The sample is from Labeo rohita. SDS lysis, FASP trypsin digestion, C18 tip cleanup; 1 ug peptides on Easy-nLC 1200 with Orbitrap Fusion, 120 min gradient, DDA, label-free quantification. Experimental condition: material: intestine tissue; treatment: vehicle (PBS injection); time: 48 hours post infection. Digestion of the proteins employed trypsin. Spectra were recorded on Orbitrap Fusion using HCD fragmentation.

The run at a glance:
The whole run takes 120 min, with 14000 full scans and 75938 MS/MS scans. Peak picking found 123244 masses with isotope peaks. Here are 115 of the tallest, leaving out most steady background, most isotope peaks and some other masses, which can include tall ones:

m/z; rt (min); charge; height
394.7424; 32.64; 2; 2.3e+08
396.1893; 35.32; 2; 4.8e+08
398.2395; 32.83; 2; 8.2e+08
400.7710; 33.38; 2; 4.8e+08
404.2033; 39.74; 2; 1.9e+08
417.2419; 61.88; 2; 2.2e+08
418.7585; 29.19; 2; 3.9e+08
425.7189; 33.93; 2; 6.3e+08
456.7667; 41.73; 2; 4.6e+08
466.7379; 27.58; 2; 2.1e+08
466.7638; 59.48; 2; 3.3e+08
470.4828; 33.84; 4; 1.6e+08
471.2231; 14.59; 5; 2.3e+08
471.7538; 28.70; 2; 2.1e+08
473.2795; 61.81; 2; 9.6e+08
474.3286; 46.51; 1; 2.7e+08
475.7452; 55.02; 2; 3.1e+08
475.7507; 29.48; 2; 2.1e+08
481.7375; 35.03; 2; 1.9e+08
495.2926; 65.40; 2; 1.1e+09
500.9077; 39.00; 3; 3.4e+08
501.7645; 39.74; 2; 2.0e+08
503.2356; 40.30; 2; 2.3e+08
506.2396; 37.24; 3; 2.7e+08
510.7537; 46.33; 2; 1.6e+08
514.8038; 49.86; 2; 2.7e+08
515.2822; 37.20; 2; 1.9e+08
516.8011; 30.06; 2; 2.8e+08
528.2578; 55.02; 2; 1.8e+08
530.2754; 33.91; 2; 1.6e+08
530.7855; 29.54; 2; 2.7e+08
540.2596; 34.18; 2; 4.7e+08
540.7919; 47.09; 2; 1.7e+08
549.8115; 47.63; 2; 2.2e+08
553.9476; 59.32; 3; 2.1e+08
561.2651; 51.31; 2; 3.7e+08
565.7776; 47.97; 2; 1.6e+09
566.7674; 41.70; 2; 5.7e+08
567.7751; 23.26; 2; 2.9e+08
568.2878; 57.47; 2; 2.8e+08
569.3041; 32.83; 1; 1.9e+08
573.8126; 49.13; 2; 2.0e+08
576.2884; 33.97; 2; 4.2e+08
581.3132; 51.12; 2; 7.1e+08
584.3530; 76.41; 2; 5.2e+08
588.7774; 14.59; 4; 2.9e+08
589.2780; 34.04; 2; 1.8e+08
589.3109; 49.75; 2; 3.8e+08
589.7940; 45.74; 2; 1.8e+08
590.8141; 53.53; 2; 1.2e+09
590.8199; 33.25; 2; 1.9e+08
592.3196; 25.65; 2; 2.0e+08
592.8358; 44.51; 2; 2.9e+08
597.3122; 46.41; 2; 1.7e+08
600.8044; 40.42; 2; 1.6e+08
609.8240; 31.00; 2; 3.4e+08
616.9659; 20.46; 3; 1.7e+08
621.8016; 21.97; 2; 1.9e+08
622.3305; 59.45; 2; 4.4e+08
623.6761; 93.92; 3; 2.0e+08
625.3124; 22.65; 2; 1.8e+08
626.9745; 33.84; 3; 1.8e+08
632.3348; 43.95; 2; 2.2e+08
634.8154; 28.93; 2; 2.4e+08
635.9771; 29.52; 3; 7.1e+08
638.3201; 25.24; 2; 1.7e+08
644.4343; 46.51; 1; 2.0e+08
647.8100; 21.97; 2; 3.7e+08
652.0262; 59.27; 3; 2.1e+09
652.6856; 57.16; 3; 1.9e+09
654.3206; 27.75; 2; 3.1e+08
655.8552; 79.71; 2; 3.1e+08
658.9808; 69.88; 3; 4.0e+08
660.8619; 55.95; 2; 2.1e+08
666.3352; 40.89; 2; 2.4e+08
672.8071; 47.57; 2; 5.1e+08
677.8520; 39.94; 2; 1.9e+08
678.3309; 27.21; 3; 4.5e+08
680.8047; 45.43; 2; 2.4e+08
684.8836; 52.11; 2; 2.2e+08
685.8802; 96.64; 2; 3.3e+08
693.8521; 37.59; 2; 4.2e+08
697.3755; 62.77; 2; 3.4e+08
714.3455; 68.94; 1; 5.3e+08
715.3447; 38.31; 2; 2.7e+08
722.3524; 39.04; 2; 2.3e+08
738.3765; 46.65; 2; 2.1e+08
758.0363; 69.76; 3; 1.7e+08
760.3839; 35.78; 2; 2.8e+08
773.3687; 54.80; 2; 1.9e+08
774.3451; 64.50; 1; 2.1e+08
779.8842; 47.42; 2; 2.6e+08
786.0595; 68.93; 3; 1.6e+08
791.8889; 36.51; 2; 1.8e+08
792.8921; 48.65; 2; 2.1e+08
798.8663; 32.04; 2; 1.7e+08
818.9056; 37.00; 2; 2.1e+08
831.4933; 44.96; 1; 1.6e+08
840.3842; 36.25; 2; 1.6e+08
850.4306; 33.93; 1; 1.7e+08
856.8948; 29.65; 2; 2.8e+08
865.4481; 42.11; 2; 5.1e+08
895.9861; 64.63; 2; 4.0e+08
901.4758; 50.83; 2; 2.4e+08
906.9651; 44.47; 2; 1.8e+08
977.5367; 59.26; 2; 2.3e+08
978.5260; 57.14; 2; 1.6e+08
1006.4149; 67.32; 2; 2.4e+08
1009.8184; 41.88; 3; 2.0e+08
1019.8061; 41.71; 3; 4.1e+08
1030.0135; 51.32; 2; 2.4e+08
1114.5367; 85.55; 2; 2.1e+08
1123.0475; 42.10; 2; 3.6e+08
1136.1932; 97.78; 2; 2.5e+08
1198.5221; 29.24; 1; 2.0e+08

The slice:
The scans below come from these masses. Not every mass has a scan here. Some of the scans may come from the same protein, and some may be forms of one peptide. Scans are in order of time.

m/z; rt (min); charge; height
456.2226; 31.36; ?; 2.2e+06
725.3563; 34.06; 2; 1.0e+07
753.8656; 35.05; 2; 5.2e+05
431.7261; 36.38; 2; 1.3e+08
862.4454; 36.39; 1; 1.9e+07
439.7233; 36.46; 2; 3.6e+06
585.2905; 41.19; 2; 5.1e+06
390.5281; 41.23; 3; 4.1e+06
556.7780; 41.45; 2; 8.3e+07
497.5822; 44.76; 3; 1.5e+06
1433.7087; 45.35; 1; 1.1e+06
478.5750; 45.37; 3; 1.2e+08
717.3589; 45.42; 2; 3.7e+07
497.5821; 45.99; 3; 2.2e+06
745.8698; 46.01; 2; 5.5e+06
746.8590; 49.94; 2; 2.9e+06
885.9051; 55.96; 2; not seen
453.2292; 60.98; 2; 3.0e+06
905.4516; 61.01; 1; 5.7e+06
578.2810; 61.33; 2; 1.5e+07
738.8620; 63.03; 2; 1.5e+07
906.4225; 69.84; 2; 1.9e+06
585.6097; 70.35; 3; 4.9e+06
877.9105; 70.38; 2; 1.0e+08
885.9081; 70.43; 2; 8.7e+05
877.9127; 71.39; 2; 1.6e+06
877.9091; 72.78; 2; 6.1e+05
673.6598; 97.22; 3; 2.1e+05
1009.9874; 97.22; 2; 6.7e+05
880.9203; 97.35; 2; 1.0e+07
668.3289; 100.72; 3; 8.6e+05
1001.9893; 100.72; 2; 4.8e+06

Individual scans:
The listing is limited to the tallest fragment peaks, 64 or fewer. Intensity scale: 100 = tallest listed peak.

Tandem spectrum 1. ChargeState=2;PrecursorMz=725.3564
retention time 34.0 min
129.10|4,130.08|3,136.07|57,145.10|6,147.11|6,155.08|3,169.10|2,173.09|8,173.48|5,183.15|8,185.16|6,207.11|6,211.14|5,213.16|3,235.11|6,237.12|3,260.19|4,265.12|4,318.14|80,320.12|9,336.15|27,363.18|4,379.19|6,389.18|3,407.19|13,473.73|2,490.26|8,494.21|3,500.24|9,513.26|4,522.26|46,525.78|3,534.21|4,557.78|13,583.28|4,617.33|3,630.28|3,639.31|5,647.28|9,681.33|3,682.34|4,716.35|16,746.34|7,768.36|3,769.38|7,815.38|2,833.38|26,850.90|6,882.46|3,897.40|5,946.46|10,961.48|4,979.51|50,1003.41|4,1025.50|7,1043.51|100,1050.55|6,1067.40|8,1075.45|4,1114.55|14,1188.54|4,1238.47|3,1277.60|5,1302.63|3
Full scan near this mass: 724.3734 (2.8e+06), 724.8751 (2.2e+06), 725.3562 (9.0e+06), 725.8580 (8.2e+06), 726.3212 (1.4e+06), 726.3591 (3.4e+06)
Marked peaks:
147.11  y1+ +K
363.18  y3+ +SE
500.24  y4+ +H
647.28  y5+ +M[Oxidation]
746.34  y6+ +V
833.38  y7+ +S
946.46  y8+ +L
473.73  y8++
1043.51  y9+ +P
522.26  y9++
1114.55  y10+ +A
557.78  y10++
1277.60  y11+ +Y
639.31  y11++
173.09  b2+ +AT
336.15  b3+ +Y
407.19  b4+ +A
129.10  y1-H2O+
130.08  y1-NH3+
583.28  y5-CH4SO+
682.34  y6-CH4SO+
769.38  y7-CH4SO+
882.46  y8-CH4SO+
979.51  y9-CH4SO+
1025.50  y9-H2O+
490.26  y9-CH4SO++
513.26  y9-H2O++
1050.55  y10-CH4SO+
525.78  y10-CH4SO++
155.08  b2-H2O+
318.14  b3-H2O+
389.18  b4-H2O+
145.10  a2+
379.19  a4+
716.35  prec-H2O++
169.10  internal AP
183.15  internal PL-CO
207.11  internal YA-CO
211.14  internal PL
235.11  internal YA
237.12  internal TY-CO
265.12  internal TY
681.33  internal PLSVM[Oxidation]H
136.07  imm(Y)
Interpretation: ATYAPLSVM[Oxidation]HSEK (0.99)
Source protein: Hemoglobin subunit beta-like protein (ROHU_017594, A0A498MT06) (or a close relative)

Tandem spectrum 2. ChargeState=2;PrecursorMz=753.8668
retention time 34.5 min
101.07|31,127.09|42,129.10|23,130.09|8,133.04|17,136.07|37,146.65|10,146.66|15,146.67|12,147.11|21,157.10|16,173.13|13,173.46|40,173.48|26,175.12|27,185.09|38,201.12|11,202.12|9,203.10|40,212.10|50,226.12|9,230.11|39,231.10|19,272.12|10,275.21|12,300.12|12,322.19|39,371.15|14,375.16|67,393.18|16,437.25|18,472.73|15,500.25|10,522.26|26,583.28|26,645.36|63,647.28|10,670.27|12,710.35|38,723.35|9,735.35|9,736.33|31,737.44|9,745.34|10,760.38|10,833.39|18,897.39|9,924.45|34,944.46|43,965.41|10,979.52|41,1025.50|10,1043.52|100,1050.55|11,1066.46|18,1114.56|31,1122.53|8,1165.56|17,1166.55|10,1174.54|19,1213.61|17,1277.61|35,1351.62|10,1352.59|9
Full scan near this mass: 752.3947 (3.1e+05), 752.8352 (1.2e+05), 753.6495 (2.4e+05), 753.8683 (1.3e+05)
Relative to scan 1, this peptide measures about 57.02 Da heavier. Shared peaks include scan 1's y1+, y4+, y5+, y7+, y9+, y9++, y10+ and y11+. Moved by the same mass: that scan's b2+ to 230.11, b3+ to 393.18.
Marked peaks:
147.11  y1+ +K
500.25  y4+ +HSE
647.28  y5+ +M[Oxidation]
833.39  y7+ +SV
1043.52  y9+ +PL
522.26  y9++
1114.56  y10+ +A
1277.61  y11+ +Y
230.11  b2+ +[Carbamidomethyl]-AT
393.18  b3+ +Y
129.10  y1-H2O+
130.09  y1-NH3+
583.28  y5-CH4SO+
979.52  y9-CH4SO+
1025.50  y9-H2O+
1050.55  y10-CH4SO+
1213.61  y11-CH4SO+
212.10  b2-H2O+
375.16  b3-H2O+
101.07  a1+
202.12  a2+
745.34  prec-NH3++
136.07  imm(Y)
Interpretation: [Carbamidomethyl]-ATYAPLSVM[Oxidation]HSEK (0.65); or anything else (0.35)
Source protein: Hemoglobin subunit beta-like protein (ROHU_017594, A0A498MT06) (or a close relative), if the peptide is right

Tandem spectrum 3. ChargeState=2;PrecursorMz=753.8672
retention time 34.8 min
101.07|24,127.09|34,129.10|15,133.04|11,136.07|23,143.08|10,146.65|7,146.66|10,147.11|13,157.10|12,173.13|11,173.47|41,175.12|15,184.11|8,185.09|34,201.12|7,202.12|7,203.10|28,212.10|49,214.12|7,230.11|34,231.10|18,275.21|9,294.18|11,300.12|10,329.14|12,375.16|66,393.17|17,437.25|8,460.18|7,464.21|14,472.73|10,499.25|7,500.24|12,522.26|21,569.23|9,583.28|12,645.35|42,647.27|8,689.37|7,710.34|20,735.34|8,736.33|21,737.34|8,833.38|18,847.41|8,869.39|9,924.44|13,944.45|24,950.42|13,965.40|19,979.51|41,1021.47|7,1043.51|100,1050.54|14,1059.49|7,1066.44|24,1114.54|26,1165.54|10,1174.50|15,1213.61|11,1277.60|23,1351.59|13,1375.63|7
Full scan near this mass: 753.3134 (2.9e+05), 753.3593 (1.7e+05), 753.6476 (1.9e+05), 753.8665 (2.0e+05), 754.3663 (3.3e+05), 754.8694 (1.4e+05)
Against scan 1, the neutral mass is about 57.02 Da heavier. Recurring here: that scan's y1+, y4+, y5+, y7+, y9+, y9++, y10+ and y11+. Shifted by that mass: scan 1's b2+ to 230.11, b3+ to 393.17, b4+ to 464.21.
Marked peaks:
147.11  y1+ +K
500.24  y4+ +HSE
647.27  y5+ +M[Oxidation]
833.38  y7+ +SV
1043.51  y9+ +PL
522.26  y9++
1114.54  y10+ +A
1277.60  y11+ +Y
230.11  b2+ +[Carbamidomethyl]-AT
393.17  b3+ +Y
464.21  b4+ +A
129.10  y1-H2O+
583.28  y5-CH4SO+
979.51  y9-CH4SO+
1050.54  y10-CH4SO+
1213.61  y11-CH4SO+
212.10  b2-H2O+
375.16  b3-H2O+
101.07  a1+
202.12  a2+
136.07  imm(Y)
Interpretation: [Carbamidomethyl]-ATYAPLSVM[Oxidation]HSEK (0.70); or anything else (0.30)
Source protein: Hemoglobin subunit beta-like protein (ROHU_017594, A0A498MT06) (or a close relative), if the peptide is right

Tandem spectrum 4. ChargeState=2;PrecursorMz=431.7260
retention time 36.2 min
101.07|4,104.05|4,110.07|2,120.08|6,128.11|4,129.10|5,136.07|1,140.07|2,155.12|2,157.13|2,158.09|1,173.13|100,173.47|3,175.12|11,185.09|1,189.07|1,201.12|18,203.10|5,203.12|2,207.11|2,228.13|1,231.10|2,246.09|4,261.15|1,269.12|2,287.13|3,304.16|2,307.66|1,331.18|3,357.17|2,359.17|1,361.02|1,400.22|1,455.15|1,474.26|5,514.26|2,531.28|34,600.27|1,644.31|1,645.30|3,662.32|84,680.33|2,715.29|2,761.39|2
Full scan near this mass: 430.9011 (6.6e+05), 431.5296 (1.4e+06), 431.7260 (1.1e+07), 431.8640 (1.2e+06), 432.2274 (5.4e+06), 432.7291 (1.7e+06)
Marked peaks:
175.12  y1+ +R
304.16  y2+ +E
474.26  y4+ +GL
531.28  y5+ +G
662.32  y6+ +M
761.39  y7+ +V
201.12  b2+ +TV
158.09  y1-NH3+
287.13  y2-NH3+
400.22  y3-NH3+
514.26  y5-NH3+
644.31  y6-H2O+
645.30  y6-NH3+
173.13  a2+
189.07  internal MG
228.13  internal GGL
246.09  internal MGG
357.17  internal GGLE
359.17  internal MGGL
104.05  imm(M)
Interpretation: TVMGGLER (0.99)
Source protein: Hemoglobin subunit beta-like protein (ROHU_017594, A0A498MT06) (or a close relative)

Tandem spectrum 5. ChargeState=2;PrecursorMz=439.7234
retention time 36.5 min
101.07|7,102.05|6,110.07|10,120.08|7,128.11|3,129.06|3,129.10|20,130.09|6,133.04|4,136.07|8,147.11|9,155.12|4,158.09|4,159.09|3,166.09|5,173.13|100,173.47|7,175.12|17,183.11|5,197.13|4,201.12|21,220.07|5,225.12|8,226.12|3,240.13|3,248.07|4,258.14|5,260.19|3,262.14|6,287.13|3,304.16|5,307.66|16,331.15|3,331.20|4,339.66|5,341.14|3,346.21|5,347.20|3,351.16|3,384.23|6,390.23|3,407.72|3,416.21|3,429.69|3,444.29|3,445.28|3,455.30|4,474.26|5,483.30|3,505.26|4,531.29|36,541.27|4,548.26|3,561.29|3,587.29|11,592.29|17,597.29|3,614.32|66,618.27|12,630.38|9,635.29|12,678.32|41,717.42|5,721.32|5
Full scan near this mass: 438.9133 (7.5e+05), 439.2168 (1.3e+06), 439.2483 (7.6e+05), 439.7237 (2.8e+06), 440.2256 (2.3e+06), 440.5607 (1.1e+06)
Against scan 4, this peptide measures about 15.99 Da heavier. The peaks in common include that scan's b2+, y1+, y2+, y4+ and y5+. Moved by the same mass: scan 4's y6+ to 678.32.
Marked peaks:
175.12  y1+ +R
304.16  y2+ +E
474.26  y4+ +GL
531.29  y5+ +G
678.32  y6+ +M[Oxidation]
339.66  y6++
201.12  b2+ +TV
158.09  y1-NH3+
287.13  y2-NH3+
614.32  y6-CH4SO+
307.66  y6-CH4SO++
331.15  y6-NH3++
183.11  b2-H2O+
173.13  a2+
407.72  prec-CH4SO++
102.05  imm(E)
Interpretation: TVM[Oxidation]GGLER (0.99)
Source protein: Hemoglobin subunit beta-like protein (ROHU_017594, A0A498MT06) (or a close relative)

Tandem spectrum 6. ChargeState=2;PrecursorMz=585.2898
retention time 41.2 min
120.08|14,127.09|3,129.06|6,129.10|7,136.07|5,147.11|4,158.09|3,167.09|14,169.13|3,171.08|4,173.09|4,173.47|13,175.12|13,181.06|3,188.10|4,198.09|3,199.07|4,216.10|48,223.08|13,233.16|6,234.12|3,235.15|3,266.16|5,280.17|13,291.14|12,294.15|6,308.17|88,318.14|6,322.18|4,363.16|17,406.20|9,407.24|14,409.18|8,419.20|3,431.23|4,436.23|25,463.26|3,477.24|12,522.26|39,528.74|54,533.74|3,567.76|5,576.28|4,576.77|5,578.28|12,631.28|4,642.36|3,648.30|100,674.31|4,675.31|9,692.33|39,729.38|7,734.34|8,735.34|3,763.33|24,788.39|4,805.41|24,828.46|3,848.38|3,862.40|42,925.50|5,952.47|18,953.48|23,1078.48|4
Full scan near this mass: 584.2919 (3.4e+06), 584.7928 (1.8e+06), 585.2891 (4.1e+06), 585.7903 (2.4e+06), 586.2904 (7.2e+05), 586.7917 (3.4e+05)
Marked peaks:
175.12  y1+ +R
322.18  y2+ +F
436.23  y3+ +N
648.30  y5+ +PD
763.33  y6+ +D
862.40  y7+ +V
528.74  y8++ +H[Carbamidomethyl]
308.17  b2+ +LH[Carbamidomethyl]
407.24  b3+ +V
522.26  b4+ +D
734.34  b6+ +PD
848.38  b7+ +N
158.09  y1-NH3+
419.20  y3-NH3+
631.28  y5-NH3+
280.17  a2+
576.28  prec-H2O++
576.77  prec-NH3++
266.16  internal H[Carbamidomethyl]V-CO
294.15  internal H[Carbamidomethyl]V
409.18  internal H[Carbamidomethyl]VD
120.08  imm(F)
Interpretation: LH[Carbamidomethyl]VDPDNFR (0.90)
Source protein: Hemoglobin subunit beta-like protein (ROHU_017594, A0A498MT06) (or a close relative)

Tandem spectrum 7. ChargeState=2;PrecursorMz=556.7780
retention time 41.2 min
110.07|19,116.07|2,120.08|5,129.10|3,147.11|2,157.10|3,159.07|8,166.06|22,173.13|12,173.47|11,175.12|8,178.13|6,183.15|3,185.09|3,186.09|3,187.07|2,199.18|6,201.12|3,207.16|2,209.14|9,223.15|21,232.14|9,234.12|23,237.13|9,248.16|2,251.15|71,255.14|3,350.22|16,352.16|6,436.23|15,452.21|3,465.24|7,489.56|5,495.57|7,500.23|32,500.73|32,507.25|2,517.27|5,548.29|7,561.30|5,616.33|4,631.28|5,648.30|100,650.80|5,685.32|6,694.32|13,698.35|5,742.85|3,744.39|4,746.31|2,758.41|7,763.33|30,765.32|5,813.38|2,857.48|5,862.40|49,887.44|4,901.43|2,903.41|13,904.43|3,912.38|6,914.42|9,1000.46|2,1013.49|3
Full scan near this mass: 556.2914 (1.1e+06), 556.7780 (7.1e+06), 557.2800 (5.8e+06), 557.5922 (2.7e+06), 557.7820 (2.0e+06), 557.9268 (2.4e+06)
Compared with scan 6, this peptide measures about 57.02 Da lighter. Shared peaks include scan 6's y1+, y3+, y5+, y6+ and y7+. Moved by the same mass, divided by the ion's charge: scan 6's b2+ to 251.15, b3+ to 350.22, b4+ to 465.24, y8++ to 500.23.
Marked peaks:
175.12  y1+ +R
436.23  y3+ +NF
648.30  y5+ +PD
763.33  y6+ +D
862.40  y7+ +V
500.23  y8++ +H
251.15  b2+ +LH
350.22  b3+ +V
465.24  b4+ +D
631.28  y5-NH3+
223.15  a2+
209.14  internal HV-CO
237.13  internal HV
352.16  internal HVD
110.07  imm(H)
120.08  imm(F)
500.73  y8++ isotope
Interpretation: LHVDPDNFR (0.99)
Source protein: Hemoglobin subunit beta-like protein (ROHU_017594, A0A498MT06) (or a close relative)
Looks chimeric with: DAPSGTEVTDHTLDGR, charge 3, m/z 557.59; its peaks: b2+ 187.07, y2+ 232.14, y5+ 561.30, y6+ 698.35, y7+ 813.38, y8+ 914.42, y9+ 1013.49

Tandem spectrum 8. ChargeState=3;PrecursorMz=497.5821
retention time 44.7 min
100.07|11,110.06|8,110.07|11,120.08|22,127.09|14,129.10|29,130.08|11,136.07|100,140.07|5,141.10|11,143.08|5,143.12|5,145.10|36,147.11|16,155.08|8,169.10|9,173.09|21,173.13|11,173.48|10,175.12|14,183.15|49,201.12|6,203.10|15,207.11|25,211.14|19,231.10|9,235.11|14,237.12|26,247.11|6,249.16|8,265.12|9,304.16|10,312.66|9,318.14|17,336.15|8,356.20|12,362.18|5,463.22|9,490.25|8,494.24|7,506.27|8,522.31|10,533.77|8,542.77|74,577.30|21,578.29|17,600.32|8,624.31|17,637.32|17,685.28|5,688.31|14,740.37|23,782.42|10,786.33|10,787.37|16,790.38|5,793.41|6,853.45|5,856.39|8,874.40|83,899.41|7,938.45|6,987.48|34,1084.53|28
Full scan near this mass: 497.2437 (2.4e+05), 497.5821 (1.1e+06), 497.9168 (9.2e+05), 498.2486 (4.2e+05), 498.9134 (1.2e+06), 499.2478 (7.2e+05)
Relative to scan 1, this peptide measures about 41.03 Da heavier. Shared peaks include scan 1's b2+, b3+ and y1+. Moved by the same mass, divided by the ion's charge: that scan's y5+ to 688.31, y6+ to 787.37, y7+ to 874.40, y8+ to 987.48, y8++ to 494.24.
Marked peaks:
147.11  y1+ +K
688.31  y5+
787.37  y6+ +V
874.40  y7+ +S
987.48  y8+ +L
494.24  y8++
1084.53  y9+ +P
542.77  y9++
578.29  y10++ +A
173.09  b2+ +AT
336.15  b3+ +Y
129.10  y1-H2O+
130.08  y1-NH3+
856.39  y7-H2O+
533.77  y9-H2O++
155.08  b2-H2O+
318.14  b3-H2O+
145.10  a2+
141.10  internal AP-CO
169.10  internal AP
173.13  internal LS-CO
183.15  internal PL-CO
201.12  internal LS
207.11  internal YA-CO
211.14  internal PL
235.11  internal YA
237.12  internal TY-CO
247.11  internal TY-H2O
265.12  internal TY
110.07  imm(H)
136.07  imm(Y)
Interpretation: ATYAPLSVMH[Carbamidomethyl]SEK (0.55); or ATYAPLSVMHSE[Carbamidomethyl]K (0.10); or ATYAPLSVM[Carbamidomethyl]HSEK (0.05); or anything else (0.30)
Source protein: Hemoglobin subunit beta-like protein (ROHU_017594, A0A498MT06) (or a close relative), if the peptide is right

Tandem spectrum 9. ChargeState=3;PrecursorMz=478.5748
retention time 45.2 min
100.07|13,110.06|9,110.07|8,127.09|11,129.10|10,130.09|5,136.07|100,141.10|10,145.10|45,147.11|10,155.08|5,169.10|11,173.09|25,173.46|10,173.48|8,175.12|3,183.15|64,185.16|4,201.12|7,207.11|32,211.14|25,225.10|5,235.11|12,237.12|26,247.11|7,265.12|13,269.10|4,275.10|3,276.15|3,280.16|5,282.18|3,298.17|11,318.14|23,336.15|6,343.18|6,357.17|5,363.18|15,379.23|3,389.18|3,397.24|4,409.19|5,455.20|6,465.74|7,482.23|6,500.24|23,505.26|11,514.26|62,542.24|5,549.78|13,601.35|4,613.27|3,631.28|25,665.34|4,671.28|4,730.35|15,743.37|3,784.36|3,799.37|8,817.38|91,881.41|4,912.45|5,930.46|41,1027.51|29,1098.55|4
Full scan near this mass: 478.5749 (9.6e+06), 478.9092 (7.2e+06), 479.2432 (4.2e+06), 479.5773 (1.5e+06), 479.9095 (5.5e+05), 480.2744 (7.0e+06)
Relative to scan 1, this peptide measures about 16.00 Da lighter. Shared peaks include that scan's b2+, b3+, y1+, y3+ and y4+. Shifted by that mass, divided by the ion's charge: that scan's y5+ to 631.28, y6+ to 730.35, y7+ to 817.38, y8+ to 930.46, y8++ to 465.74.
Marked peaks:
147.11  y1+ +K
276.15  y2+ +E
363.18  y3+ +S
500.24  y4+ +H
631.28  y5+ +M
730.35  y6+ +V
817.38  y7+ +S
409.19  y7++
930.46  y8+ +L
465.74  y8++
1027.51  y9+ +P
514.26  y9++
1098.55  y10+ +A
549.78  y10++
173.09  b2+ +AT
336.15  b3+ +Y
129.10  y1-H2O+
130.09  y1-NH3+
482.23  y4-H2O+
613.27  y5-H2O+
799.37  y7-H2O+
912.45  y8-H2O+
505.26  y9-H2O++
155.08  b2-H2O+
318.14  b3-H2O+
389.18  b4-H2O+
145.10  a2+
141.10  internal AP-CO
169.10  internal AP
183.15  internal PL-CO
201.12  internal LS
207.11  internal YA-CO
211.14  internal PL
225.10  internal HS
235.11  internal YA
237.12  internal TY-CO
247.11  internal TY-H2O
265.12  internal TY
269.10  internal MH
280.16  internal PLS-H2O
282.18  internal APL
298.17  internal PLS
397.24  internal PLSV
455.20  internal SVMH
665.34  internal PLSVMH
110.07  imm(H)
136.07  imm(Y)
Interpretation: ATYAPLSVMHSEK (0.99)
Source protein: Hemoglobin subunit beta-like protein (ROHU_017594, A0A498MT06) (or a close relative)

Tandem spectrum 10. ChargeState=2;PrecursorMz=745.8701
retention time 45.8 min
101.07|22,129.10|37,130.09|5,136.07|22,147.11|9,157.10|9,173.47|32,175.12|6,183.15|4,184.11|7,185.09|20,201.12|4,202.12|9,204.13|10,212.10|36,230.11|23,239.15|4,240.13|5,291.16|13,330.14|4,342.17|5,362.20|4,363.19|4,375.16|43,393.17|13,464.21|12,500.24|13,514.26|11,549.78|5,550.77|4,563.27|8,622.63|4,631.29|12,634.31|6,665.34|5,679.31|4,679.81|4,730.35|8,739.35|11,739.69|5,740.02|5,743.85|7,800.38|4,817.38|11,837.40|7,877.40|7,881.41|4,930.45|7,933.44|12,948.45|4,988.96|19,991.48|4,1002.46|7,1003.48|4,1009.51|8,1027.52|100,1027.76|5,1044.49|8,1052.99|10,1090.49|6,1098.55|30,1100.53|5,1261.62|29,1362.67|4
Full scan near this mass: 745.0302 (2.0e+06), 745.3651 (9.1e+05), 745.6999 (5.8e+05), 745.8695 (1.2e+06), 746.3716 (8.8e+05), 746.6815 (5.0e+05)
Relative to scan 9, this peptide measures about 57.02 Da heavier. The peaks in common include scan 9's y4+, y5+, y6+, y7+, y9+, y9++, y10+ and y10++. Moved by the same mass: that scan's b2+ to 230.11, b3+ to 393.17.
Marked peaks:
147.11  y1+ +K
363.19  y3+ +SE
500.24  y4+ +H
631.29  y5+ +M
730.35  y6+ +V
817.38  y7+ +S
1027.52  y9+ +PL
514.26  y9++
1098.55  y10+ +A
549.78  y10++
1261.62  y11+ +Y
1362.67  y12+ +T
230.11  b2+ +[Carbamidomethyl]-AT
393.17  b3+ +Y
464.21  b4+ +A
991.48  b9+
129.10  y1-H2O+
130.09  y1-NH3+
1009.51  y9-H2O+
212.10  b2-H2O+
375.16  b3-H2O+
101.07  a1+
202.12  a2+
201.12  internal LS
665.34  internal PLSVMH
136.07  imm(Y)
Interpretation: [Carbamidomethyl]-ATYAPLSVMHSEK (0.85); or anything else (0.15)
Source protein: Hemoglobin subunit beta-like protein (ROHU_017594, A0A498MT06) (or a close relative)

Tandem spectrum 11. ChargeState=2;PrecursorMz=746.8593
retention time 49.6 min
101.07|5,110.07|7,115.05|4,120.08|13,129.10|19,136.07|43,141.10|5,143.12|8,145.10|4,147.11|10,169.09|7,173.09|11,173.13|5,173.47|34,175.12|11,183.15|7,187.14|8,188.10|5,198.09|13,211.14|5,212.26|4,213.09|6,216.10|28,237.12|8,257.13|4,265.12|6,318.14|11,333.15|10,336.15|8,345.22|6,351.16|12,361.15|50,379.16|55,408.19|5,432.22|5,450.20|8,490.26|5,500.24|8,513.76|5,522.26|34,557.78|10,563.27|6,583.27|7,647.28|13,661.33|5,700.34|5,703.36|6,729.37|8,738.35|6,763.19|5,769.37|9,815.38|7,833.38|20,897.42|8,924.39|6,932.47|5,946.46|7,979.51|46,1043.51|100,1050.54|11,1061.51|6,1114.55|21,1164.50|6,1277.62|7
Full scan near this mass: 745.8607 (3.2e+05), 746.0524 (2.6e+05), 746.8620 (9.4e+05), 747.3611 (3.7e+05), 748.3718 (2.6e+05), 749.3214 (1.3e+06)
Relative to scan 1, this peptide measures about 43.01 Da heavier. The peaks in common include scan 1's y5+, y7+, y8+, y9+, y9++, y10+, y10++ and y11+. Moved by the same mass: scan 1's b2+ to 216.10, b3+ to 379.16, b4+ to 450.20.
Marked peaks:
147.11  y1+ +K
500.24  y4+ +HSE
647.28  y5+ +M[Oxidation]
833.38  y7+ +SV
946.46  y8+ +L
1043.51  y9+ +P
522.26  y9++
1114.55  y10+ +A
557.78  y10++
1277.62  y11+ +Y
115.05  b1+ +[Carbamyl]-A
216.10  b2+ +T
379.16  b3+ +Y
450.20  b4+ +A
129.10  y1-H2O+
979.51  y9-CH4SO+
490.26  y9-CH4SO++
198.09  b2-H2O+
361.15  b3-H2O+
188.10  a2+
351.16  a3+
738.35  prec-NH3++
141.10  internal AP-CO
169.09  internal AP
183.15  internal PL-CO
211.14  internal PL
237.12  internal TY-CO
265.12  internal TY
318.14  internal TYA-H2O
336.15  internal TYA
110.07  imm(H)
136.07  imm(Y)
Interpretation: [Carbamyl]-ATYAPLSVM[Oxidation]HSEK (0.80); or anything else (0.20)
Source protein: Hemoglobin subunit beta-like protein (ROHU_017594, A0A498MT06) (or a close relative), if the peptide is right

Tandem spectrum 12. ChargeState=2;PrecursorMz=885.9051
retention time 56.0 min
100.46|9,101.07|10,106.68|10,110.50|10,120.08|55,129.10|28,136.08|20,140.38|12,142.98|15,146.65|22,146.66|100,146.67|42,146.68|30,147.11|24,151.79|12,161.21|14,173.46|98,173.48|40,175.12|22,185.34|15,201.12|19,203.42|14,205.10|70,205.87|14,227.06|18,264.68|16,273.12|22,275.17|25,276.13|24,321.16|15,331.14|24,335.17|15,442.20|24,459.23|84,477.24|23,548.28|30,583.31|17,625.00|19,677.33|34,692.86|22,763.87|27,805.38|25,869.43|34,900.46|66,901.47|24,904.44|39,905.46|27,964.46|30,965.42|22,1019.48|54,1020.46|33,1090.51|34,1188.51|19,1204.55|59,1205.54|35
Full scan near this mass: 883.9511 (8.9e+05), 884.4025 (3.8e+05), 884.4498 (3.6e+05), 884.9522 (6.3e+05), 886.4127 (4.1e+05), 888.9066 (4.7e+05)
Marked peaks:
147.11  y1+ +K
275.17  y2+ +Q
477.24  y3+ +W[Oxidation]
548.28  y4+ +A
677.33  y5+ +E
805.38  y6+ +Q
904.44  y7+ +V
1019.48  y8+ +D
1090.51  y9+ +A
1204.55  y10+ +N
205.10  b2+ +FG
276.13  b3+ +A
129.10  y1-H2O+
459.23  y3-H2O+
273.12  internal GASG
101.07  imm(Q)
120.08  imm(F)
Interpretation: FGASGFNADVQEAW[Oxidation]QK (0.90)
Source protein: Hemoglobin subunit beta-like protein (ROHU_017594, A0A498MT06) (or a close relative)

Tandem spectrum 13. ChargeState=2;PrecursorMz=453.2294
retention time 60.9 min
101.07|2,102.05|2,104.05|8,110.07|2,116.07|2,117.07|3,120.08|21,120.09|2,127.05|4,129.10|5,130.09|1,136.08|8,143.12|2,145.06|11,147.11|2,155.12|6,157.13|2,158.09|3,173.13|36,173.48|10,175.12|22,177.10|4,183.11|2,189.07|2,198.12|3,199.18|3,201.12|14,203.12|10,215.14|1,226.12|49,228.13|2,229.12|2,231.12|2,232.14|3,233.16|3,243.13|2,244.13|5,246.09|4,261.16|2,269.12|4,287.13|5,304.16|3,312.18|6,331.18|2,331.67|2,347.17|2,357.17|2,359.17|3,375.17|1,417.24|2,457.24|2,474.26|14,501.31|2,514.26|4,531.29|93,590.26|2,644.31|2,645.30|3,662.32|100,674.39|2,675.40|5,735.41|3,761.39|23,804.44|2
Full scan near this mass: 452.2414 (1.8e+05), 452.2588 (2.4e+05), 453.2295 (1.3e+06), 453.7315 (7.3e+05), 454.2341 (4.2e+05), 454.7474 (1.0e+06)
Against scan 4, the neutral mass is about 43.01 Da heavier. Shared peaks include scan 4's y1+, y2+, y4+, y5+, y6+ and y7+. Shifted by that mass: scan 4's b2+ to 244.13.
Marked peaks:
175.12  y1+ +R
304.16  y2+ +E
417.24  y3+ +L
474.26  y4+ +G
531.29  y5+ +G
662.32  y6+ +M
331.67  y6++
761.39  y7+ +V
145.06  b1+ +[Carbamyl]-T
244.13  b2+ +V
375.17  b3+ +M
158.09  y1-NH3+
287.13  y2-NH3+
457.24  y4-NH3+
514.26  y5-NH3+
644.31  y6-H2O+
645.30  y6-NH3+
226.12  b2-H2O+
117.07  a1+
189.07  internal MG
203.12  internal VM-CO
215.14  internal LE-CO
228.13  internal GGL
231.12  internal VM
243.13  internal LE
246.09  internal MGG
357.17  internal GGLE
359.17  internal MGGL
102.05  imm(E)
104.05  imm(M)
Interpretation: [Carbamyl]-TVMGGLER (0.90)
Source protein: Hemoglobin subunit beta-like protein (ROHU_017594, A0A498MT06) (or a close relative)

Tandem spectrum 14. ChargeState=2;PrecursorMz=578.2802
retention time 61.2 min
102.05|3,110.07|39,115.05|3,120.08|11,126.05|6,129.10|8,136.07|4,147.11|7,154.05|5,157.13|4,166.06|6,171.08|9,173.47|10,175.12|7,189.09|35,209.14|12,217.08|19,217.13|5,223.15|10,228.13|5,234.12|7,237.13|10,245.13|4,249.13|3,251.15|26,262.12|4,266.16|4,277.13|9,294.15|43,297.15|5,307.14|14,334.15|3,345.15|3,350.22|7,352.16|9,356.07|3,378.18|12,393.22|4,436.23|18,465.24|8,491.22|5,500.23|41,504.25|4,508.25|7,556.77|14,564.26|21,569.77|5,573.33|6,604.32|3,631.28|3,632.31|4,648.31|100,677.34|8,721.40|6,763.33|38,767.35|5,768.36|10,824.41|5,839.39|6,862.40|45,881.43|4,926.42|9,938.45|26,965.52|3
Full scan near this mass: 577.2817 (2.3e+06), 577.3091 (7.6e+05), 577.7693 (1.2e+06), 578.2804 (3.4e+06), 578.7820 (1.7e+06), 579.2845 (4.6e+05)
Against scan 6, this peptide measures about 14.02 Da lighter. Recurring here: that scan's y1+, y3+, y5+, y6+ and y7+. Moved by the same mass: that scan's b2+ to 294.15, b3+ to 393.22, b4+ to 508.25.
Marked peaks:
175.12  y1+ +R
436.23  y3+ +NF
648.31  y5+ +PD
763.33  y6+ +D
862.40  y7+ +V
500.23  y8++ +H
294.15  b2+ +[Carbamyl]-LH
393.22  b3+ +V
508.25  b4+ +D
491.22  b8++
631.28  y5-NH3+
129.10  a1+
266.16  a2+
569.77  prec-NH3++
209.14  internal HV-CO
234.12  internal NF-CO
237.13  internal HV
262.12  internal NF
352.16  internal HVD
110.07  imm(H)
120.08  imm(F)
Interpretation: [Carbamyl]-LHVDPDNFR (0.80); or anything else (0.20)
Source protein: Hemoglobin subunit beta-like protein (ROHU_017594, A0A498MT06) (or a close relative), if the peptide is right

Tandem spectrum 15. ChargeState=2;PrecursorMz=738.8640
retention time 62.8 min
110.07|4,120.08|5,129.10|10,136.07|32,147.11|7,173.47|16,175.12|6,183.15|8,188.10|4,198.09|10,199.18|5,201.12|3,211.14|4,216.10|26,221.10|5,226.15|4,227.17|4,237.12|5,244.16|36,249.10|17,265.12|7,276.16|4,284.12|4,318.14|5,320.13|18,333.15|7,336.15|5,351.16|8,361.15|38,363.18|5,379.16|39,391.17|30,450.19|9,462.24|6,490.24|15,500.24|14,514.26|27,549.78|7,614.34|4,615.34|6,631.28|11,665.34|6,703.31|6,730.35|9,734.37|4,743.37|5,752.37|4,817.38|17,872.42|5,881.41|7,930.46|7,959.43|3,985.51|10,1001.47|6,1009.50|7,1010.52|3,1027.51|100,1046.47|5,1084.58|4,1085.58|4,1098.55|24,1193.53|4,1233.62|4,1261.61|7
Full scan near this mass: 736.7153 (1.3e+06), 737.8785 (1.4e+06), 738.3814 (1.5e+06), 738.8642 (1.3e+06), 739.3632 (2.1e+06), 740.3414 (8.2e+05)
Compared with scan 10, the neutral mass is about 14.01 Da lighter. Shared peaks include scan 10's y5+, y6+, y7+, y9+, y9++, y10+, y10++ and y11+. Shifted by that mass: that scan's b2+ to 216.10, b3+ to 379.16, b4+ to 450.19.
Marked peaks:
147.11  y1+ +K
363.18  y3+ +SE
500.24  y4+ +H
631.28  y5+ +M
730.35  y6+ +V
817.38  y7+ +S
930.46  y8+ +L
1027.51  y9+ +P
514.26  y9++
1098.55  y10+ +A
549.78  y10++
1261.61  y11+ +Y
216.10  b2+ +[Carbamyl]-AT
379.16  b3+ +Y
450.19  b4+ +A
129.10  y1-H2O+
1009.50  y9-H2O+
198.09  b2-H2O+
361.15  b3-H2O+
188.10  a2+
351.16  a3+
183.15  internal PL-CO
201.12  internal LS
211.14  internal PL
237.12  internal TY-CO
265.12  internal TY
318.14  internal TYA-H2O
336.15  internal TYA
665.34  internal PLSVMH
110.07  imm(H)
136.07  imm(Y)
Interpretation: [Carbamyl]-ATYAPLSVMHSEK (0.85); or anything else (0.15)
Source protein: Hemoglobin subunit beta-like protein (ROHU_017594, A0A498MT06) (or a close relative)

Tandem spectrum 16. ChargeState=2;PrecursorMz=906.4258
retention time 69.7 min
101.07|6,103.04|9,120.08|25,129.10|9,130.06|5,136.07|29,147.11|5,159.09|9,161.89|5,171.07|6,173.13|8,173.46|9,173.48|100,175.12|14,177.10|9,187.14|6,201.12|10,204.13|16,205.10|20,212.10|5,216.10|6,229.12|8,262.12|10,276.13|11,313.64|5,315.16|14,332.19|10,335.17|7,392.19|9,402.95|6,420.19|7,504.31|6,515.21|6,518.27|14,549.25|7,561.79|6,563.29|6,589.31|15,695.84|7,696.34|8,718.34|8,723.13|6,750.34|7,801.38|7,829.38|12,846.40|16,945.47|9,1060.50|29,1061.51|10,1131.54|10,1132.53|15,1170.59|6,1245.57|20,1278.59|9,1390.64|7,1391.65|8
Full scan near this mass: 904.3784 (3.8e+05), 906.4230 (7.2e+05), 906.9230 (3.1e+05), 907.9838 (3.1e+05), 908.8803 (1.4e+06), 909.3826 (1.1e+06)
Marked peaks: none made
Interpretation: no peptide assigned

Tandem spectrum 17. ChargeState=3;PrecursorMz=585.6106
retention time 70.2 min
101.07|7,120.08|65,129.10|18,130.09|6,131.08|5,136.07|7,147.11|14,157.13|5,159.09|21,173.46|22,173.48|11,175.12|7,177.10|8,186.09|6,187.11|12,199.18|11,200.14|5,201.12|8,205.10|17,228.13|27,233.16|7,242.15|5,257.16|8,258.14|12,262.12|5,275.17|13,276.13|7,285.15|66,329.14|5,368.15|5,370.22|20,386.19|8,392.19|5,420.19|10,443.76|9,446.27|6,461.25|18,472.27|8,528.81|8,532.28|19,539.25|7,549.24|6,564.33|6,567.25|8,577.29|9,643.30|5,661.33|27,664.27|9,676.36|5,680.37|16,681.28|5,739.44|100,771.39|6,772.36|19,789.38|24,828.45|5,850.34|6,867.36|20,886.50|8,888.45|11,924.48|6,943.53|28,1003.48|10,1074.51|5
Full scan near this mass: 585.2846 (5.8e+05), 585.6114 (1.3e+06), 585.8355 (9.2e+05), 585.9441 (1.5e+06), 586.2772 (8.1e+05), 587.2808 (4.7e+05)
Relative to scan 12, this peptide measures about 15.99 Da lighter. Shared peaks include that scan's b2+, b3+, y1+ and y2+. Moved by the same mass: that scan's y3+ to 461.25, y4+ to 532.28, y5+ to 661.33, y6+ to 789.38, y7+ to 888.45.
Marked peaks:
147.11  y1+ +K
275.17  y2+ +Q
461.25  y3+ +W
532.28  y4+ +A
661.33  y5+ +E
789.38  y6+ +Q
888.45  y7+ +V
1003.48  y8+ +D
1074.51  y9+ +A
205.10  b2+ +FG
276.13  b3+ +A
420.19  b5+ +SG
567.25  b6+ +F
867.36  b9+ +NAD
129.10  y1-H2O+
130.09  y1-NH3+
257.16  y2-H2O+
258.14  y2-NH3+
772.36  y6-NH3+
386.19  y6-H2O++
549.24  b6-H2O+
664.27  b7-NH3+
177.10  a2+
392.19  a5+
539.25  a6+
186.09  internal NA
200.14  internal VQ-CO
228.13  internal VQ
262.12  internal FN
329.14  internal QEA
101.07  imm(Q)
120.08  imm(F)
159.09  imm(W)
Interpretation: FGASGFNADVQEAWQK (0.99)
Source protein: Hemoglobin subunit beta-like protein (ROHU_017594, A0A498MT06) (or a close relative)

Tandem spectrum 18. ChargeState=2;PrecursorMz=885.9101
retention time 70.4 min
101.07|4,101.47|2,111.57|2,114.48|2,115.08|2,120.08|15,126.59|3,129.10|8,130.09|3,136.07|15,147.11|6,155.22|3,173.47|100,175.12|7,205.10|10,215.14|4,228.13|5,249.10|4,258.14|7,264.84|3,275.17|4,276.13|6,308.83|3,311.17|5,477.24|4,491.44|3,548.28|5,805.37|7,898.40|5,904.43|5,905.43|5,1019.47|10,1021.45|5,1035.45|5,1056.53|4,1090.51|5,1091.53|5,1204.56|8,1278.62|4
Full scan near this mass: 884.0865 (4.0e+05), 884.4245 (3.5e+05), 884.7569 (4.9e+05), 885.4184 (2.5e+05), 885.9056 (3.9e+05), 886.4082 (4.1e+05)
The same precursor as scan 12, but 14 min later. Shared peaks include that scan's y1+, y2+, y3+, y4+, y6+, y8+, y9+ and y10+.
Marked peaks:
147.11  y1+ +K
275.17  y2+ +Q
477.24  y3+ +W[Oxidation]
548.28  y4+ +A
805.37  y6+ +QE
1019.47  y8+ +DV
1090.51  y9+ +A
1204.56  y10+ +N
205.10  b2+ +FG
276.13  b3+ +A
129.10  y1-H2O+
130.09  y1-NH3+
258.14  y2-NH3+
101.07  imm(Q)
120.08  imm(F)
Interpretation: FGASGFNADVQEAW[Oxidation]QK (0.90)
Source protein: Hemoglobin subunit beta-like protein (ROHU_017594, A0A498MT06) (or a close relative)

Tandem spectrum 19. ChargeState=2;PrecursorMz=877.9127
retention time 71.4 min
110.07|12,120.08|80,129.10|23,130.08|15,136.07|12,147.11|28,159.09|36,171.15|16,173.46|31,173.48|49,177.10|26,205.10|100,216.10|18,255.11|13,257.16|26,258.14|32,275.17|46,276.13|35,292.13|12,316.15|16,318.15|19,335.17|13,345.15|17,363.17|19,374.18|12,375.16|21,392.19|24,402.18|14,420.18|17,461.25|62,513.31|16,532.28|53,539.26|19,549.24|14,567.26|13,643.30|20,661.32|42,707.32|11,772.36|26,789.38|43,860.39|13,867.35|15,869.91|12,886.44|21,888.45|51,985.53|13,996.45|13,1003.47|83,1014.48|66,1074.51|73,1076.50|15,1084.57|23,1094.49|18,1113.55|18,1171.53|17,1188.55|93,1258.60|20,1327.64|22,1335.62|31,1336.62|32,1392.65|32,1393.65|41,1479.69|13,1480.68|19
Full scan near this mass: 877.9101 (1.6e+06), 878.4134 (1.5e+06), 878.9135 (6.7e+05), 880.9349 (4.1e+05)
Same neutral mass as scan 17, at another charge. Shared peaks include scan 17's y2+, y3+, y4+, y5+, y6+, y7+, y8+ and y9+.
Marked peaks:
147.11  y1+ +K
275.17  y2+ +Q
461.25  y3+ +W
532.28  y4+ +A
661.32  y5+ +E
789.38  y6+ +Q
888.45  y7+ +V
1003.47  y8+ +D
1074.51  y9+ +A
1188.55  y10+ +N
1335.62  y11+ +F
1392.65  y12+ +G
1479.69  y13+ +S
205.10  b2+ +FG
276.13  b3+ +A
363.17  b4+ +S
420.18  b5+ +G
567.26  b6+ +F
867.35  b9+ +NAD
1094.49  b11+ +VQ
129.10  y1-H2O+
130.08  y1-NH3+
257.16  y2-H2O+
258.14  y2-NH3+
772.36  y6-NH3+
1171.53  y10-NH3+
345.15  b4-H2O+
402.18  b5-H2O+
549.24  b6-H2O+
177.10  a2+
335.17  a4+
392.19  a5+
216.10  internal GAS
292.13  internal SGF
120.08  imm(F)
159.09  imm(W)
1336.62  y11+ isotope
1393.65  y12+ isotope
1480.68  y13+ isotope
Interpretation: FGASGFNADVQEAWQK (0.99)
Source protein: Hemoglobin subunit beta-like protein (ROHU_017594, A0A498MT06) (or a close relative)

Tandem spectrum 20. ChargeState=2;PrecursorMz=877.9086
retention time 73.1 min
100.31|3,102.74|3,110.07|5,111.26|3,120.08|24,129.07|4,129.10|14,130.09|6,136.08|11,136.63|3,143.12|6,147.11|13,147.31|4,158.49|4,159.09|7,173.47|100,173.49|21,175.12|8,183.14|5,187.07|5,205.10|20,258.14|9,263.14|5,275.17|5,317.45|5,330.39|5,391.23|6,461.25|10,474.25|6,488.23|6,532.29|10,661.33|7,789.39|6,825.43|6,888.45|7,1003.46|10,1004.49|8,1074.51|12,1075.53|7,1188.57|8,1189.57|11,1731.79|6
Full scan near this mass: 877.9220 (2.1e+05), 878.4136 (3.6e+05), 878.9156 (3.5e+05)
Same neutral mass as scan 17, in a different charge state, but 3 min later. The peaks in common include scan 17's y2+, y3+, y4+, y5+, y6+, y7+, y8+ and y9+.
Marked peaks:
147.11  y1+ +K
275.17  y2+ +Q
461.25  y3+ +W
532.29  y4+ +A
661.33  y5+ +E
789.39  y6+ +Q
888.45  y7+ +V
1003.46  y8+ +D
1074.51  y9+ +A
1188.57  y10+ +N
205.10  b2+ +FG
129.10  y1-H2O+
130.09  y1-NH3+
258.14  y2-NH3+
120.08  imm(F)
159.09  imm(W)
1189.57  y10+ isotope
Interpretation: FGASGFNADVQEAWQK (0.99)
Source protein: Hemoglobin subunit beta-like protein (ROHU_017594, A0A498MT06) (or a close relative)

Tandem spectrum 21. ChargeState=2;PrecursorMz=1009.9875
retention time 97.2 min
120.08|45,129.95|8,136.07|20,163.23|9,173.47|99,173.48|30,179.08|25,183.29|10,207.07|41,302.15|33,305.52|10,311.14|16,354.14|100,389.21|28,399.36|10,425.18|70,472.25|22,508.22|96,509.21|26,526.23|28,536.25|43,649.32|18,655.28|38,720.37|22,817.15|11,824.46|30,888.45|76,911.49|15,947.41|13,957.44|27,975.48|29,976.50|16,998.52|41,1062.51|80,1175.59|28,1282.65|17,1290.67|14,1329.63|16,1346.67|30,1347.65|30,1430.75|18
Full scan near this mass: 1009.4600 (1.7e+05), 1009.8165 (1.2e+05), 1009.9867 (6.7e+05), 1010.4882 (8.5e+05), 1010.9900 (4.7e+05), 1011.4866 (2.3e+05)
Marked peaks:
389.21  y4+
536.25  y5+ +M[Oxidation]
649.32  y6+ +I
720.37  y7+ +A
888.45  y9+ +PA
975.48  y10+ +S
1062.51  y11+ +S
1175.59  y12+ +L
1346.67  y14+ +GN
207.07  b1+ +[Carbamyl]-Y
354.14  b2+ +F
425.18  b3+ +A
526.23  b4+ +T
957.44  b8+
472.25  y5-CH4SO+
824.46  y9-CH4SO+
911.49  y10-CH4SO+
998.52  y11-CH4SO+
1329.63  y14-NH3+
508.22  b4-H2O+
655.28  b5-H2O+
179.08  a1+
120.08  imm(F)
136.07  imm(Y)
Interpretation: [Carbamyl]-YFATFGNLSSPAAIM[Oxidation]GNAK (0.90)
Source protein: Hemoglobin subunit beta-like protein (ROHU_017594, A0A498MT06) (or a close relative)

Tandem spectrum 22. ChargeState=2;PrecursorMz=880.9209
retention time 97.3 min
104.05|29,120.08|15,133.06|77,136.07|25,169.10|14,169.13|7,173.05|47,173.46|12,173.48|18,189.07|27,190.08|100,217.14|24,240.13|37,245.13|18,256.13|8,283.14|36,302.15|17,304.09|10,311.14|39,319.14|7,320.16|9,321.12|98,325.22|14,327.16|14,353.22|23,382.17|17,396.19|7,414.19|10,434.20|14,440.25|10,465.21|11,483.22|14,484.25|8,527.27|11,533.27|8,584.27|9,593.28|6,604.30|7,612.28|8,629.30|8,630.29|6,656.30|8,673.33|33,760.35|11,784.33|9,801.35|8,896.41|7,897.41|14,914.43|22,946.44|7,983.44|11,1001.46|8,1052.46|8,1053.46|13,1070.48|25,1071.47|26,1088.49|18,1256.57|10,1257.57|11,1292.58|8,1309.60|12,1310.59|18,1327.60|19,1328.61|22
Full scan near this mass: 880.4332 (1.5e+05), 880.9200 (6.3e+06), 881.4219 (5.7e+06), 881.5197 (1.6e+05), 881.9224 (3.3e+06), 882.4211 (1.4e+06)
Marked peaks:
133.06  y1+ +N
190.08  y2+ +G
321.12  y3+ +M
434.20  y4+ +I
673.33  y7+ +PAA
760.35  y8+ +S
311.14  b2+ +YF
382.17  b3+ +A
483.22  b4+ +T
630.29  b5+ +F
801.35  b7+ +GN
914.43  b8+ +L
1001.46  b9+ +S
1088.49  b10+ +S
1256.57  b12+ +PA
173.05  y2-NH3+
304.09  y3-NH3+
656.30  y7-NH3+
465.21  b4-H2O+
612.28  b5-H2O+
784.33  b7-NH3+
896.41  b8-H2O+
897.41  b8-NH3+
983.44  b9-H2O+
1070.48  b10-H2O+
1071.47  b10-NH3+
1309.60  b13-H2O+
1310.59  b13-NH3+
283.14  a2+
169.10  internal PA
189.07  internal MG
217.14  internal IM-CO
240.13  internal PAA
245.13  internal IM
256.13  internal SPA
302.15  internal IMG
319.14  internal FGN
320.16  internal FAT
327.16  internal SPAA
353.22  internal PAAI
104.05  imm(M)
120.08  imm(F)
136.07  imm(Y)
1257.57  b12+ isotope
Interpretation: YFATFGNLSSPAAIMGN (0.99)
Source protein: Hemoglobin subunit beta-like protein (ROHU_017594, A0A498MT06) (or a close relative)

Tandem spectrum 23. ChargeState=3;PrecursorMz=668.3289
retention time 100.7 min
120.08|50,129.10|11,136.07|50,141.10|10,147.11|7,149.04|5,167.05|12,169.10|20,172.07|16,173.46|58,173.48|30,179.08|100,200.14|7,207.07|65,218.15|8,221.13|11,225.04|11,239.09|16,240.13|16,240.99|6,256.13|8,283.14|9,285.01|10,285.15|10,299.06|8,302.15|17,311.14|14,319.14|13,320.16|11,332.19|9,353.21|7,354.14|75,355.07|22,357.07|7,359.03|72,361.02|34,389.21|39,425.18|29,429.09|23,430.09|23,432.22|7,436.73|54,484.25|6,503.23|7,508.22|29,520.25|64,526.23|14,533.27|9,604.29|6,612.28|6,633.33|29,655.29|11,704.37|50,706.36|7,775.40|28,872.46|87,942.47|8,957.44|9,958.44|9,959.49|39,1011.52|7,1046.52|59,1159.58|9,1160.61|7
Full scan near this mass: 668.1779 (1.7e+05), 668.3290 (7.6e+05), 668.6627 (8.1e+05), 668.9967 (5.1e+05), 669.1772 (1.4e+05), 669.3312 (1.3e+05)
Compared with scan 21, this peptide measures about 16.00 Da lighter. The peaks in common include that scan's b1+, b2+, b3+, b4+, b8+ and y4+. Shifted by that mass: that scan's y5+ to 520.25, y6+ to 633.33, y7+ to 704.37, y9+ to 872.46, y10+ to 959.49.
Marked peaks:
147.11  y1+ +K
218.15  y2+ +A
332.19  y3+ +N
389.21  y4+ +G
520.25  y5+ +M
633.33  y6+ +I
704.37  y7+ +A
775.40  y8+ +A
872.46  y9+ +P
436.73  y9++
959.49  y10+ +S
1046.52  y11+ +S
207.07  b1+ +[Carbamyl]-Y
354.14  b2+ +F
425.18  b3+ +A
526.23  b4+ +T
957.44  b8+
129.10  y1-H2O+
503.23  y5-NH3+
942.47  y10-NH3+
508.22  b4-H2O+
655.29  b5-H2O+
179.08  a1+
141.10  internal PA-CO
169.10  internal PA
172.07  internal GN
240.13  internal PAA
256.13  internal SPA
285.15  internal GNL
302.15  internal FAT-H2O
319.14  internal FGN
320.16  internal FAT
353.21  internal PAAI
432.22  internal FGNL
484.25  internal PAAIM
120.08  imm(F)
136.07  imm(Y)
958.44  b8+ isotope
Interpretation: [Carbamyl]-YFATFGNLSSPAAIMGNAK (0.90)
Source protein: Hemoglobin subunit beta-like protein (ROHU_017594, A0A498MT06) (or a close relative)

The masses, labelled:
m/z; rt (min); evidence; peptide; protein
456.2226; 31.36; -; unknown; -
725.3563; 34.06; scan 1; ATYAPLSVM[Oxidation]HSEK; Hemoglobin subunit beta-like protein (A0A498MT06) (or a close relative)
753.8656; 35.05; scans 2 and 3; [Carbamidomethyl]-ATYAPLSVM[Oxidation]HSEK (uncertain); Hemoglobin subunit beta-like protein (A0A498MT06) (or a close relative), if the peptide is right
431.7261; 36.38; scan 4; TVMGGLER; Hemoglobin subunit beta-like protein (A0A498MT06) (or a close relative)
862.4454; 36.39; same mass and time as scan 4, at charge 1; TVMGGLER; Hemoglobin subunit beta-like protein (A0A498MT06) (or a close relative)
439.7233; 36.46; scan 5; TVM[Oxidation]GGLER; Hemoglobin subunit beta-like protein (A0A498MT06) (or a close relative)
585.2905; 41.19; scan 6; LH[Carbamidomethyl]VDPDNFR; Hemoglobin subunit beta-like protein (A0A498MT06) (or a close relative)
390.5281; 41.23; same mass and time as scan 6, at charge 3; LH[Carbamidomethyl]VDPDNFR; Hemoglobin subunit beta-like protein (A0A498MT06) (or a close relative)
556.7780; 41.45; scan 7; LHVDPDNFR; Hemoglobin subunit beta-like protein (A0A498MT06) (or a close relative)
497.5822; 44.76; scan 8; ATYAPLSVMH[Carbamidomethyl]SEK (uncertain); Hemoglobin subunit beta-like protein (A0A498MT06) (or a close relative), if the peptide is right
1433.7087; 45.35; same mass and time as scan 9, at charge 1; ATYAPLSVMHSEK; Hemoglobin subunit beta-like protein (A0A498MT06) (or a close relative)
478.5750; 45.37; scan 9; ATYAPLSVMHSEK; Hemoglobin subunit beta-like protein (A0A498MT06) (or a close relative)
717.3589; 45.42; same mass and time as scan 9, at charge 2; ATYAPLSVMHSEK; Hemoglobin subunit beta-like protein (A0A498MT06) (or a close relative)
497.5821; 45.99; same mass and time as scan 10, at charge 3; [Carbamidomethyl]-ATYAPLSVMHSEK; Hemoglobin subunit beta-like protein (A0A498MT06) (or a close relative)
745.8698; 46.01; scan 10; [Carbamidomethyl]-ATYAPLSVMHSEK; Hemoglobin subunit beta-like protein (A0A498MT06) (or a close relative)
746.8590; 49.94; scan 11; [Carbamyl]-ATYAPLSVM[Oxidation]HSEK (uncertain); Hemoglobin subunit beta-like protein (A0A498MT06) (or a close relative), if the peptide is right
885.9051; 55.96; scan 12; FGASGFNADVQEAW[Oxidation]QK; Hemoglobin subunit beta-like protein (A0A498MT06) (or a close relative)
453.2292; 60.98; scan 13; [Carbamyl]-TVMGGLER; Hemoglobin subunit beta-like protein (A0A498MT06) (or a close relative)
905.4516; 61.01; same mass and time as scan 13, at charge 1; [Carbamyl]-TVMGGLER; Hemoglobin subunit beta-like protein (A0A498MT06) (or a close relative)
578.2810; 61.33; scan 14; [Carbamyl]-LHVDPDNFR (uncertain); Hemoglobin subunit beta-like protein (A0A498MT06) (or a close relative), if the peptide is right
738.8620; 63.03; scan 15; [Carbamyl]-ATYAPLSVMHSEK; Hemoglobin subunit beta-like protein (A0A498MT06) (or a close relative)
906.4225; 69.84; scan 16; unknown; -
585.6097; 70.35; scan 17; FGASGFNADVQEAWQK; Hemoglobin subunit beta-like protein (A0A498MT06) (or a close relative)
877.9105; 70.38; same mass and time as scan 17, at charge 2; FGASGFNADVQEAWQK; Hemoglobin subunit beta-like protein (A0A498MT06) (or a close relative)
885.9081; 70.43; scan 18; FGASGFNADVQEAW[Oxidation]QK; Hemoglobin subunit beta-like protein (A0A498MT06) (or a close relative)
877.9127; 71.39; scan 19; FGASGFNADVQEAWQK; Hemoglobin subunit beta-like protein (A0A498MT06) (or a close relative)
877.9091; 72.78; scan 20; FGASGFNADVQEAWQK; Hemoglobin subunit beta-like protein (A0A498MT06) (or a close relative)
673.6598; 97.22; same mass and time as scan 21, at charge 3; [Carbamyl]-YFATFGNLSSPAAIM[Oxidation]GNAK; Hemoglobin subunit beta-like protein (A0A498MT06) (or a close relative)
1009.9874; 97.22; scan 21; [Carbamyl]-YFATFGNLSSPAAIM[Oxidation]GNAK; Hemoglobin subunit beta-like protein (A0A498MT06) (or a close relative)
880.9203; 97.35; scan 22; YFATFGNLSSPAAIMGN; Hemoglobin subunit beta-like protein (A0A498MT06) (or a close relative)
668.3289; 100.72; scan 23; [Carbamyl]-YFATFGNLSSPAAIMGNAK; Hemoglobin subunit beta-like protein (A0A498MT06) (or a close relative)
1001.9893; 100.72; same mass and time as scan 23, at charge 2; [Carbamyl]-YFATFGNLSSPAAIMGNAK; Hemoglobin subunit beta-like protein (A0A498MT06) (or a close relative)

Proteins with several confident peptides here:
- Scans 1, 4, 5, 6, 7, 9, 10, 12, 13, 15, 17, 18, 19, 20, 21, 22 and 23: 6 peptides of Hemoglobin subunit beta-like protein (ROHU_017594, A0A498MT06). These scans cover residues 42-60, 67-74, 84-105 and 119-134 of its 148 residues. Scans 2, 3, 8, 11 and 14 may belong here too.